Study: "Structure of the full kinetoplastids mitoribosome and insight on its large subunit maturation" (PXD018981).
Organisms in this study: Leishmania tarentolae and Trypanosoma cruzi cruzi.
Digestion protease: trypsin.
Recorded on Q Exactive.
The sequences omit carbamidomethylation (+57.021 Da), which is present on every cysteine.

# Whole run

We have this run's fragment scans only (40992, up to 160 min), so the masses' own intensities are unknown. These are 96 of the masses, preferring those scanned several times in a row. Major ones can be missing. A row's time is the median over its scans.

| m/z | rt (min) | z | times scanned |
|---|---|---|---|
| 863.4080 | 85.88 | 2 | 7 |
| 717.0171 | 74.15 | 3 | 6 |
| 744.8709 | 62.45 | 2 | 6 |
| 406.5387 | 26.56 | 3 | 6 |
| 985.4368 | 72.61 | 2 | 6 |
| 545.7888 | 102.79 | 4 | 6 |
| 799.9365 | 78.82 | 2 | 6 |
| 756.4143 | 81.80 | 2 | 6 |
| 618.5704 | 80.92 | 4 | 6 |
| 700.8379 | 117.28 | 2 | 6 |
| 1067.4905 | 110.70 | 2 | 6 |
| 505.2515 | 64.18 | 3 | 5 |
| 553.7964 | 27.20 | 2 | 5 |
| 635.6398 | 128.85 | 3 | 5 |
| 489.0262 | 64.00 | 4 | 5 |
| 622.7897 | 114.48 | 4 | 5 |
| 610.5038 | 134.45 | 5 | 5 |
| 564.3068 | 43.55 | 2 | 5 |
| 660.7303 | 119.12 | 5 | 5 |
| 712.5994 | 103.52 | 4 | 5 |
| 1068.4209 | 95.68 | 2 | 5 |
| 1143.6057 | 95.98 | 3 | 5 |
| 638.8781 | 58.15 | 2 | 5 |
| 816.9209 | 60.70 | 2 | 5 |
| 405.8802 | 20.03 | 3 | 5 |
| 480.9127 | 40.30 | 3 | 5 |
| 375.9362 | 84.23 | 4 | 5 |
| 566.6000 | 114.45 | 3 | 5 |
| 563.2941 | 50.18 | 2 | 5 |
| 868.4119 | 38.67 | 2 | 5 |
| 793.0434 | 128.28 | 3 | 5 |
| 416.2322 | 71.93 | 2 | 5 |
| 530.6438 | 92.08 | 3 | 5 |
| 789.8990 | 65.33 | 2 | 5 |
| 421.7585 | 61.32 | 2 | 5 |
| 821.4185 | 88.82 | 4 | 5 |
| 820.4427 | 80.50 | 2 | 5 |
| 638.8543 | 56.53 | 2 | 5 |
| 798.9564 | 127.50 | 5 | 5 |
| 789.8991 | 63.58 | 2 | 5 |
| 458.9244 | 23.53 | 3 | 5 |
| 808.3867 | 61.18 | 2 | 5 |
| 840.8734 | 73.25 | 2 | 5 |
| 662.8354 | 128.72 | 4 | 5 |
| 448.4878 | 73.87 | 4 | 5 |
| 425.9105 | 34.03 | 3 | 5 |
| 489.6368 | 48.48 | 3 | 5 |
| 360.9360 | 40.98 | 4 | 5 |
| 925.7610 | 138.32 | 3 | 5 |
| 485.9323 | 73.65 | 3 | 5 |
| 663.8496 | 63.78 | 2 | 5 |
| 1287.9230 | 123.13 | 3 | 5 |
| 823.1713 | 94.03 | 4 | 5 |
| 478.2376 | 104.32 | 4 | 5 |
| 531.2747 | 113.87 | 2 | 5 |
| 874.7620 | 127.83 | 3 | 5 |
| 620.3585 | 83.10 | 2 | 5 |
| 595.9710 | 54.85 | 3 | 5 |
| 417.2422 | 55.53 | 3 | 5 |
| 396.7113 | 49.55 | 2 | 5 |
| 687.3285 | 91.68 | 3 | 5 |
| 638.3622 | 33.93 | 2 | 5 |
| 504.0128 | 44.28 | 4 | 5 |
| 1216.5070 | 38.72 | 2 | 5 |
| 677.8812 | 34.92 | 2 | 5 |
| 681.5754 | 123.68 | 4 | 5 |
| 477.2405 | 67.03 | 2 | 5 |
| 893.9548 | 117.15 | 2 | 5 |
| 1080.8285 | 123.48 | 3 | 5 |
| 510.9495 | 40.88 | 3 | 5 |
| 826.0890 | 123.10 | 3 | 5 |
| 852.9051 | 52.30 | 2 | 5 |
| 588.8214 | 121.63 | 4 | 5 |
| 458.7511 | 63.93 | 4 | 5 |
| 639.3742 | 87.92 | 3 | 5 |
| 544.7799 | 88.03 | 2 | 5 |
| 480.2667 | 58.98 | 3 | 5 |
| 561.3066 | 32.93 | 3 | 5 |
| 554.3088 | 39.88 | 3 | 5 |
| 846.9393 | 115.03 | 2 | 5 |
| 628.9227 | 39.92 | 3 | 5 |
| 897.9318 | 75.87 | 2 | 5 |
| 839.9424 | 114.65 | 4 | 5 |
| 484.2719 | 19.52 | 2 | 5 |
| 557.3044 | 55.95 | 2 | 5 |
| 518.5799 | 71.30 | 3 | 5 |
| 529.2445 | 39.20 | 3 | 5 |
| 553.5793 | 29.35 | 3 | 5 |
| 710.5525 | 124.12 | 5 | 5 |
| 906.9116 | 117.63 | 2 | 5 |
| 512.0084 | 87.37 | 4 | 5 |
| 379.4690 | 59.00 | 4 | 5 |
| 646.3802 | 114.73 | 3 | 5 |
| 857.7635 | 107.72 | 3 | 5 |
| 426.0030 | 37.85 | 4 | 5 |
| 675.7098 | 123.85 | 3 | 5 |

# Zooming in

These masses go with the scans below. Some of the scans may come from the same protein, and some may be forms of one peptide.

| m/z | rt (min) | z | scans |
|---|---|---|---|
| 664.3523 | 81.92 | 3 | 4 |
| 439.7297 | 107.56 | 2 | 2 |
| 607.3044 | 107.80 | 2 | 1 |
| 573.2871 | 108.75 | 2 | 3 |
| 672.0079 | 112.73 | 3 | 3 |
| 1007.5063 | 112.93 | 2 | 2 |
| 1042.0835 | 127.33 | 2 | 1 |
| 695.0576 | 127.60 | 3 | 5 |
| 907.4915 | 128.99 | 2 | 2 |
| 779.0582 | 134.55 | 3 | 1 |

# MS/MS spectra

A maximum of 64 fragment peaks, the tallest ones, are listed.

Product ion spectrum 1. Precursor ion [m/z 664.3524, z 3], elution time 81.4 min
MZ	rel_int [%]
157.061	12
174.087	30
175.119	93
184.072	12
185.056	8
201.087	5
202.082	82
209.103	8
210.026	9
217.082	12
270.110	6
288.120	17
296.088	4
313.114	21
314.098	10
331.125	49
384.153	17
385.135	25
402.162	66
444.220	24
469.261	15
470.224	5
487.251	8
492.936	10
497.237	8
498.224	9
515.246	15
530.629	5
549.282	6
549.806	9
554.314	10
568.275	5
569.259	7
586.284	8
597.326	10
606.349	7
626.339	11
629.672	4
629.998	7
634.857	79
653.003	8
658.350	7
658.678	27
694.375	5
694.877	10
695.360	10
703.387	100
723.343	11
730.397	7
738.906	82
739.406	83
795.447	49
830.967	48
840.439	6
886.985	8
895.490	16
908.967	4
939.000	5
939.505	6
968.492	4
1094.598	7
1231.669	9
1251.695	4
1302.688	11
Sequence: NSEALAHGLLQTGVRPGDR (confidence 0.99)
Assigned peaks: 175.119 = y1 +R, 174.087 = y3^2+ +GD, 444.220 = y4 +P, 549.806 = y10^2+, 606.349 = y11^2+ +L, 634.857 = y12^2+ +G, 703.387 = y13^2+ +H, 738.906 = y14^2+ +A, 795.447 = y15^2+ +L, 830.967 = y16^2+ +A, 554.314 = y16^3+, 895.490 = y17^2+ +E, 597.326 = y17^3+, 939.000 = y18^2+ +S, 202.082 = b2 +NS, 331.125 = b3 +E, 402.162 = b4 +A, 515.246 = b5 +L, 586.284 = b6 +A, 723.343 = b7 +H, 908.967 = b18^2+, 840.439 = y8-NH3, 968.492 = y9-NH3, 626.339 = y12-NH3^2+, 694.375 = y13-H2O^2+, 694.877 = y13-NH3^2+, 730.397 = y14-NH3^2+, 184.072 = b2-H2O, 185.056 = b2-NH3, 313.114 = b3-H2O, 314.098 = b3-NH3, 384.153 = b4-H2O, 385.135 = b4-NH3, 497.237 = b5-H2O, 498.224 = b5-NH3, 568.275 = b6-H2O, 569.259 = b6-NH3, 487.251 = a5, 658.350 = p-H2O^3+, 658.678 = p-NH3^3+, 201.087 = int EA, 209.103 = int AH, 217.082 = int SE, 270.110 = int PGD, 288.120 = int SEA, 739.406 = y14^2+ 13C, 939.505 = y18^2+ 13C

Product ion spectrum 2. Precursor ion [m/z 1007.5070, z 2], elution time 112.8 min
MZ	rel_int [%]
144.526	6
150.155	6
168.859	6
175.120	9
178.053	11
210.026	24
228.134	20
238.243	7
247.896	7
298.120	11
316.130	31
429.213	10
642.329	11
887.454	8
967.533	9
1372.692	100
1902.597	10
Sequence: EWINVPEMKQNELVER (confidence 0.90)
Assigned peaks: 175.120 = y1 +R, 887.454 = y7, 1372.692 = y11, 316.130 = b2 +EW, 429.213 = b3 +I, 642.329 = b5 +NV, 298.120 = b2-H2O, 228.134 = int IN

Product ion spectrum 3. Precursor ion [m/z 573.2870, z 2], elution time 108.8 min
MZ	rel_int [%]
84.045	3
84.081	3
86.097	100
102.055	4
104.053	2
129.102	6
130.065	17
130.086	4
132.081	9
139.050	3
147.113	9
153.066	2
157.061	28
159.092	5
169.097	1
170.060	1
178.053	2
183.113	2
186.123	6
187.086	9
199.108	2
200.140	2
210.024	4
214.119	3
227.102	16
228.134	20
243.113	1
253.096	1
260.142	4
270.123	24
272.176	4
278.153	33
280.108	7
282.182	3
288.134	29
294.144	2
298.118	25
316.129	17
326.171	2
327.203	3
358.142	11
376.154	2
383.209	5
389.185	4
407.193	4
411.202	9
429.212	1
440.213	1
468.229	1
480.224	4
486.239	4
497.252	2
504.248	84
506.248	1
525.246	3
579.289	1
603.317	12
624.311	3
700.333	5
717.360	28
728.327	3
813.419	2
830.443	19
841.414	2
Compared with scan 2, the neutral mass is about 868.44 Da lighter. The peaks in common include scan 2's b2 and b3. Moved by the same mass: that scan's y11 to 504.248 (y4 here).
Sequence: EWINVPEMK (confidence 0.99)
Assigned peaks: 147.113 = y1 +K, 278.153 = y2 +M, 407.193 = y3 +E, 504.248 = y4 +P, 603.317 = y5 +V, 717.360 = y6 +N, 830.443 = y7 +I, 316.129 = b2 +EW, 429.212 = b3 +I, 129.102 = y1-H2O, 130.086 = y1-NH3, 260.142 = y2-H2O, 389.185 = y3-H2O, 486.239 = y4-H2O, 700.333 = y6-NH3, 813.419 = y7-NH3, 298.118 = b2-H2O, 411.202 = b3-H2O, 525.246 = b4-H2O, 624.311 = b5-H2O, 102.055 = a1, 288.134 = a2, 186.123 = int NV-CO, 199.108 = int PE-CO, 200.140 = int IN-CO, 214.119 = int NV, 227.102 = int PE, 228.134 = int IN, 326.171 = int VPE, 327.203 = int INV, 358.142 = int PEM, 440.213 = int NVPE, 84.045 = immonium E-H2O, 84.081 = immonium K-NH3, 86.097 = immonium L/I, 104.053 = immonium M, 159.092 = immonium W

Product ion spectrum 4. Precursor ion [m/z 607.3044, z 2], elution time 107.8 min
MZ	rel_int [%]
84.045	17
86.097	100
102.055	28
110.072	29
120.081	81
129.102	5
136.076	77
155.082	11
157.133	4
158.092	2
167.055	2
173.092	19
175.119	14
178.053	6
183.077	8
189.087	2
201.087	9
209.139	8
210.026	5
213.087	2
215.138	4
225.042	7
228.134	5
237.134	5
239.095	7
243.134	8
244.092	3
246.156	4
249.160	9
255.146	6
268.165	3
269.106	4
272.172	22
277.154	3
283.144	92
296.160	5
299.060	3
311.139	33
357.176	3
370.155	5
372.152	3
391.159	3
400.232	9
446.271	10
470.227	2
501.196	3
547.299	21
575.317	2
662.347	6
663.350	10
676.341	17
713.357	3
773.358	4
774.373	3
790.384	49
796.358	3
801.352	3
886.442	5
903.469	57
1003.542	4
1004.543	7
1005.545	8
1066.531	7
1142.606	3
Sequence: FYLNEFQPR (confidence 0.99)
Assigned peaks: 175.119 = y1 +R, 272.172 = y2 +P, 400.232 = y3 +Q, 547.299 = y4 +F, 676.341 = y5 +E, 790.384 = y6 +N, 903.469 = y7 +L, 1066.531 = y8 +Y, 311.139 = b2 +FY, 158.092 = y1-NH3, 255.146 = y2-NH3, 773.358 = y6-NH3, 886.442 = y7-NH3, 283.144 = a2, 228.134 = int LN, 244.092 = int NE, 249.160 = int YL-CO, 277.154 = int YL, 357.176 = int LNE, 391.159 = int NEF, 84.045 = immonium E-H2O, 86.097 = immonium L/I, 102.055 = immonium E, 120.081 = immonium F, 136.076 = immonium Y

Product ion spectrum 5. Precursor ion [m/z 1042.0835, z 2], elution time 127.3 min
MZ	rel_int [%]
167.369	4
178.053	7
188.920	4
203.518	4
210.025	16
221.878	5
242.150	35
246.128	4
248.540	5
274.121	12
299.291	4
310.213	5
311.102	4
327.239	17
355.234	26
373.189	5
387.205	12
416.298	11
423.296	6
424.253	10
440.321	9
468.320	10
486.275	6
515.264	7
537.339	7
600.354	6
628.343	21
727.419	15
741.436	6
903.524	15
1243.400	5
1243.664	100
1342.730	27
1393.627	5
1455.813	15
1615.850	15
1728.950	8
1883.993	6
Sequence: IGALLCIVPQDTISADKLR (confidence 0.90)
Assigned peaks: 416.298 = y3 +KLR, 903.524 = y8, 1243.664 = y11 +PQD, 1342.730 = y12 +V, 1455.813 = y13 +I, 1615.850 = y14 +C, 242.150 = b3 +IGA, 355.234 = b4 +L, 468.320 = b5 +L, 628.343 = b6 +C, 741.436 = b7 +I, 327.239 = a4, 440.321 = a5, 600.354 = a6, 246.128 = int LC-CO, 274.121 = int LC, 310.213 = int IVP, 373.189 = int CIV, 387.205 = int LLC, 486.275 = int LCIV

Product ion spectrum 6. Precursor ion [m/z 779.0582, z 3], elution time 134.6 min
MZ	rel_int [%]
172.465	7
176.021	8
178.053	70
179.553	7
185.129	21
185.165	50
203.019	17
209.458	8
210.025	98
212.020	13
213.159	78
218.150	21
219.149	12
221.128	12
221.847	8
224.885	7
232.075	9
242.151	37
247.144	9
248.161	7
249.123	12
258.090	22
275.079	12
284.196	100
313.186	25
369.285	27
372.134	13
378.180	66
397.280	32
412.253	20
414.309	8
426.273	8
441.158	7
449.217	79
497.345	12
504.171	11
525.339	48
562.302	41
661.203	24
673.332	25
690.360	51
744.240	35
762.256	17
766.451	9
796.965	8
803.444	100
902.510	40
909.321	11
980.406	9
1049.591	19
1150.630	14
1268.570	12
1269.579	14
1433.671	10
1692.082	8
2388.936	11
Sequence: VLAIQPCNCETFVLQLACAK (confidence 0.99)
Assigned peaks: 218.150 = y2 +AK, 378.180 = y3 +C, 449.217 = y4 +A, 562.302 = y5 +L, 690.360 = y6 +Q, 803.444 = y7 +L, 902.510 = y8 +V, 1150.630 = y10 +TF, 213.159 = b2 +VL, 284.196 = b3 +A, 397.280 = b4 +I, 525.339 = b5 +Q, 673.332 = y6-NH3, 1268.570 = b11-H2O, 185.165 = a2, 369.285 = a4, 497.345 = a5, 185.129 = int LA, 219.149 = int FV-CO, 221.128 = int TF-CO, 232.075 = int AC, 242.151 = int IQ, 247.144 = int FV, 249.123 = int TF, 258.090 = int PC, 275.079 = int CN, 313.186 = int AIQ, 372.134 = int PCN, 426.273 = int LAIQ, 661.203 = int PCNCE, 762.256 = int PCNCET, 1269.579 = b11-H2O 13C

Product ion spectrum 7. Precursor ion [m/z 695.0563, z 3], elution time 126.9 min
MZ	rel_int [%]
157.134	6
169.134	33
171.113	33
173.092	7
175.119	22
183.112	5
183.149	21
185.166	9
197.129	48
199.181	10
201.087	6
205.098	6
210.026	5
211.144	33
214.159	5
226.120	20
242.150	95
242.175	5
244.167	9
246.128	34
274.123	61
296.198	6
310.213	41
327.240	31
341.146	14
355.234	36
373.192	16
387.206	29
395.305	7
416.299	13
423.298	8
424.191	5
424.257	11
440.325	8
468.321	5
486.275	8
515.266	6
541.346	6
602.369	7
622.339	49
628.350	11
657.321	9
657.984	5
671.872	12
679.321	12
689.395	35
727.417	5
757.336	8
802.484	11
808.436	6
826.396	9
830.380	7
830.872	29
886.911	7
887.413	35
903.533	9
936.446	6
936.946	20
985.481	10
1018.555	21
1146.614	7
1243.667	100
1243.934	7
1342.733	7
Same neutral mass as scan 5, in a different charge state and at about the same time. Shared peaks include that scan's b3, b4, b5, b6, y3, y8, y11 and y12.
Sequence: IGALLCIVPQDTISADKLR (confidence 0.99)
Assigned peaks: 175.119 = y1 +R, 416.299 = y3 +KL, 602.369 = y5 +AD, 689.395 = y6 +S, 802.484 = y7 +I, 903.533 = y8 +T, 1018.555 = y9 +D, 1146.614 = y10 +Q, 1243.667 = y11 +P, 622.339 = y11^2+, 1342.733 = y12 +V, 671.872 = y12^2+, 808.436 = y14^2+ +CI, 171.113 = b2 +IG, 242.150 = b3 +A, 355.234 = b4 +L, 468.321 = b5 +L, 628.350 = b6 +C, 214.159 = a3, 327.240 = a4, 440.325 = a5, 169.134 = int VP-CO, 197.129 = int VP, 226.120 = int PQ, 246.128 = int LC-CO, 274.123 = int LC, 310.213 = int IVP, 341.146 = int PQD, 373.192 = int CIV, 387.206 = int LLC, 486.275 = int LCIV

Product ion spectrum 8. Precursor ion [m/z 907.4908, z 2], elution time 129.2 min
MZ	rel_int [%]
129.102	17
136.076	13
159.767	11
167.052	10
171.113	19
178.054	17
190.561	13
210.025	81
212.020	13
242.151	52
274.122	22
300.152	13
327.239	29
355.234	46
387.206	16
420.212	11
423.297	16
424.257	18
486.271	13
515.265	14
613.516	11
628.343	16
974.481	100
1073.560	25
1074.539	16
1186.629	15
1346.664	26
Against scan 7, the neutral mass is about 269.18 Da lighter. Recurring here: scan 7's b2, b3, b4 and b6. Moved by the same mass: scan 7's y6 to 420.212 (y4 here), y11 to 974.481 (y9 here), y12 to 1073.560 (y10 here).
Sequence: IGALLCIVPQDTISADK (confidence 0.99)
Assigned peaks: 420.212 = y4, 974.481 = y9, 1073.560 = y10 +V, 1186.629 = y11 +I, 1346.664 = y12 +C, 171.113 = b2 +IG, 242.151 = b3 +A, 355.234 = b4 +L, 628.343 = b6 +LC, 129.102 = y1-H2O, 327.239 = a4, 274.122 = int LC, 387.206 = int LLC, 486.271 = int LCIV

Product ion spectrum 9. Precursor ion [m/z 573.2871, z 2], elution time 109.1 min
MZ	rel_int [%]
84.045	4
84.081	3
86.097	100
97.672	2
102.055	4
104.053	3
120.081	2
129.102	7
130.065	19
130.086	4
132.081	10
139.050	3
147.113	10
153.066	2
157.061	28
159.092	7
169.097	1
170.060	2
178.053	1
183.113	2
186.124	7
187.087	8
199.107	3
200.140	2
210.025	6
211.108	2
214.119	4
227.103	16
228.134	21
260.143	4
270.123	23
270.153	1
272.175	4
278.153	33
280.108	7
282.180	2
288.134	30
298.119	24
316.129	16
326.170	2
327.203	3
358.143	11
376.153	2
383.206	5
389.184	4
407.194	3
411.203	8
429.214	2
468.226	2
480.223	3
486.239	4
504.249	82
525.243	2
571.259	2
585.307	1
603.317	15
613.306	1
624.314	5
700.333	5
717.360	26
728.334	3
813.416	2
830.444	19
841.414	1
Same precursor as scan 3 and at about the same time. Recurring here: that scan's b3, y1, y2, y3, y4, y5, y6 and y7.
Sequence: EWINVPEMK (confidence 0.99)
Assigned peaks: 147.113 = y1 +K, 278.153 = y2 +M, 407.194 = y3 +E, 504.249 = y4 +P, 603.317 = y5 +V, 717.360 = y6 +N, 830.444 = y7 +I, 316.129 = b2 +EW, 429.214 = b3 +I, 129.102 = y1-H2O, 130.086 = y1-NH3, 260.143 = y2-H2O, 389.184 = y3-H2O, 486.239 = y4-H2O, 585.307 = y5-H2O, 700.333 = y6-NH3, 813.416 = y7-NH3, 298.119 = b2-H2O, 411.203 = b3-H2O, 525.243 = b4-H2O, 624.314 = b5-H2O, 102.055 = a1, 288.134 = a2, 186.124 = int NV-CO, 199.107 = int PE-CO, 200.140 = int IN-CO, 214.119 = int NV, 227.103 = int PE, 228.134 = int IN, 326.170 = int VPE, 327.203 = int INV, 358.143 = int PEM, 84.045 = immonium E-H2O, 84.081 = immonium K-NH3, 86.097 = immonium L/I, 104.053 = immonium M, 159.092 = immonium W

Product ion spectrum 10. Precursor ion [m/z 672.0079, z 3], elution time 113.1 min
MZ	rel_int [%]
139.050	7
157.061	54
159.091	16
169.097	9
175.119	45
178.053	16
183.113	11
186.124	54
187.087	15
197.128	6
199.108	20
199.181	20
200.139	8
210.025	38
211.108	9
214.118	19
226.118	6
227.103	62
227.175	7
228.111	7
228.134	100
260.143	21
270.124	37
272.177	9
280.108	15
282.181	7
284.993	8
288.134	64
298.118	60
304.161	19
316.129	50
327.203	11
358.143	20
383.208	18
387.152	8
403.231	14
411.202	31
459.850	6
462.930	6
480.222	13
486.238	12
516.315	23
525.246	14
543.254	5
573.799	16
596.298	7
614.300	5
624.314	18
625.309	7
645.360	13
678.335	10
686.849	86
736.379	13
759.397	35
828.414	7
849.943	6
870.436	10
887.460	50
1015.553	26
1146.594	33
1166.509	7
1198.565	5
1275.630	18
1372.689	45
The same neutral mass as scan 2, in a different charge state and at about the same time. The peaks in common include that scan's b2, y1, y7 and y11.
Sequence: EWINVPEMKQNELVER (confidence 0.99)
Assigned peaks: 175.119 = y1 +R, 304.161 = y2 +E, 403.231 = y3 +V, 516.315 = y4 +L, 645.360 = y5 +E, 759.397 = y6 +N, 887.460 = y7 +Q, 1015.553 = y8 +K, 1146.594 = y9 +M, 573.799 = y9^2+, 1275.630 = y10 +E, 1372.689 = y11 +P, 686.849 = y11^2+, 736.379 = y12^2+ +V, 849.943 = y14^2+ +IN, 316.129 = b2 +EW, 543.254 = b4 +IN, 870.436 = y7-NH3, 678.335 = y11-NH3^2+, 298.118 = b2-H2O, 411.202 = b3-H2O, 525.246 = b4-H2O, 624.314 = b5-H2O, 288.134 = a2, 186.124 = int NV-CO, 197.128 = int VP, 199.108 = int PE-CO, 200.139 = int IN-CO, 214.118 = int NV, 227.103 = int PE, 228.134 = int IN, 260.143 = int MK, 327.203 = int INV, 358.143 = int PEM, 486.238 = int PEMK, 614.300 = int PEMKQ, 159.091 = immonium W

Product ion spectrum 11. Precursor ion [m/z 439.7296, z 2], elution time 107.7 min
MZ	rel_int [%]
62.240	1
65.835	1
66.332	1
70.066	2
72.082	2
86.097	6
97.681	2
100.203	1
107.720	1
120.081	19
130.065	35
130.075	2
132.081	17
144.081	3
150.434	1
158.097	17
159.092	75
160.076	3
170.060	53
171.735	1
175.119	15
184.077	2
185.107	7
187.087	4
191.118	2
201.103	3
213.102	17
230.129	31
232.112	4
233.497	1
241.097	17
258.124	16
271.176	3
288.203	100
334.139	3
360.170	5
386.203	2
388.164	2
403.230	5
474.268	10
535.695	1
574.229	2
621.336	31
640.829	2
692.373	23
Sequence: WAFADIR (confidence 0.99)
Assigned peaks: 175.119 = y1 +R, 288.203 = y2 +I, 403.230 = y3 +D, 474.268 = y4 +A, 621.336 = y5 +F, 692.373 = y6 +A, 258.124 = b2 +WA, 271.176 = y2-NH3, 386.203 = y3-NH3, 230.129 = a2, 334.139 = int FAD, 86.097 = immonium L/I, 120.081 = immonium F, 159.092 = immonium W

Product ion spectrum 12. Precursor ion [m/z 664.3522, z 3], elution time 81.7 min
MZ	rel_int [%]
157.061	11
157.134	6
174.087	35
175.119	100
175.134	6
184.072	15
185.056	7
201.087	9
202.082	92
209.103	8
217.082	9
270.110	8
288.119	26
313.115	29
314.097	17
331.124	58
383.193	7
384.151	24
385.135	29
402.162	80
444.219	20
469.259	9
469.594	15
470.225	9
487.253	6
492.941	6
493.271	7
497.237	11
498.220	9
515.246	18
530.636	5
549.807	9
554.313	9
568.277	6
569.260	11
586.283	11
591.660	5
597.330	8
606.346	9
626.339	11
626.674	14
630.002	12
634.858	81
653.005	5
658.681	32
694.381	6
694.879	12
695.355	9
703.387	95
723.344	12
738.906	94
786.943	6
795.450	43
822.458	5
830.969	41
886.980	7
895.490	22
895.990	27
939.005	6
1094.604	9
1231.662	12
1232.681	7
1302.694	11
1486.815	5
Same precursor as scan 1 and at about the same time. The peaks in common include scan 1's y13^2+, y14^2+, y15^2+, y16^2+, y16^3+, y17^2+, y17^3+ and y18^2+.
Sequence: NSEALAHGLLQTGVRPGDR (confidence 0.99)
Assigned peaks: 175.119 = y1 +R, 174.087 = y3^2+ +GD, 444.219 = y4 +P, 549.807 = y10^2+, 606.346 = y11^2+ +L, 634.858 = y12^2+ +G, 703.387 = y13^2+ +H, 738.906 = y14^2+ +A, 795.450 = y15^2+ +L, 830.969 = y16^2+ +A, 554.313 = y16^3+, 895.490 = y17^2+ +E, 597.330 = y17^3+, 939.005 = y18^2+ +S, 202.082 = b2 +NS, 331.124 = b3 +E, 402.162 = b4 +A, 515.246 = b5 +L, 586.283 = b6 +A, 723.344 = b7 +H, 626.339 = y12-NH3^2+, 694.381 = y13-H2O^2+, 694.879 = y13-NH3^2+, 786.943 = y15-NH3^2+, 822.458 = y16-NH3^2+, 886.980 = y17-NH3^2+, 184.072 = b2-H2O, 185.056 = b2-NH3, 313.115 = b3-H2O, 314.097 = b3-NH3, 384.151 = b4-H2O, 385.135 = b4-NH3, 497.237 = b5-H2O, 498.220 = b5-NH3, 568.277 = b6-H2O, 569.260 = b6-NH3, 487.253 = a5, 658.681 = p-NH3^3+, 201.087 = int EA, 209.103 = int AH, 217.082 = int SE, 270.110 = int PGD, 288.119 = int SEA, 895.990 = y17^2+ 13C

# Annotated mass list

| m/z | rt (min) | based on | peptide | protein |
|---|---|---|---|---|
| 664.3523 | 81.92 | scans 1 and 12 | NSEALAHGLLQTGVRPGDR | AMP-dependent synthetase/ligase domain-containing protein (A0A640KM09) |
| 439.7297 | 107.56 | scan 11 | WAFADIR | AMP-dependent synthetase/ligase domain-containing protein (A0A640KM09) |
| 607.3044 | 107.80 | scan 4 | FYLNEFQPR | AMP-dependent synthetase/ligase domain-containing protein (A0A640KM09) |
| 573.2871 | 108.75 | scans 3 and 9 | EWINVPEMK | AMP-dependent synthetase/ligase domain-containing protein (A0A640KM09) |
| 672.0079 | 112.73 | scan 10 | EWINVPEMKQNELVER | AMP-dependent synthetase/ligase domain-containing protein (A0A640KM09) |
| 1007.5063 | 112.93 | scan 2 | EWINVPEMKQNELVER | AMP-dependent synthetase/ligase domain-containing protein (A0A640KM09) |
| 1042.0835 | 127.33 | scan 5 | IGALLCIVPQDTISADKLR | AMP-dependent synthetase/ligase domain-containing protein (A0A640KM09) |
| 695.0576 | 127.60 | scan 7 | IGALLCIVPQDTISADKLR | AMP-dependent synthetase/ligase domain-containing protein (A0A640KM09) |
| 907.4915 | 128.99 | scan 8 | IGALLCIVPQDTISADK | AMP-dependent synthetase/ligase domain-containing protein (A0A640KM09) |
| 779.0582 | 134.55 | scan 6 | VLAIQPCNCETFVLQLACAK | AMP-dependent synthetase/ligase domain-containing protein (A0A640KM09) |

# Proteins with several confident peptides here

- Scans 1, 2, 3, 4, 5, 6, 7, 8, 9, 10, 11 and 12: 8 peptides of AMP-dependent synthetase/ligase domain-containing protein (LtaPh_3006500, A0A640KM09). These scans cover residues 93-99, 101-167 and 173-188 of its 526 residues.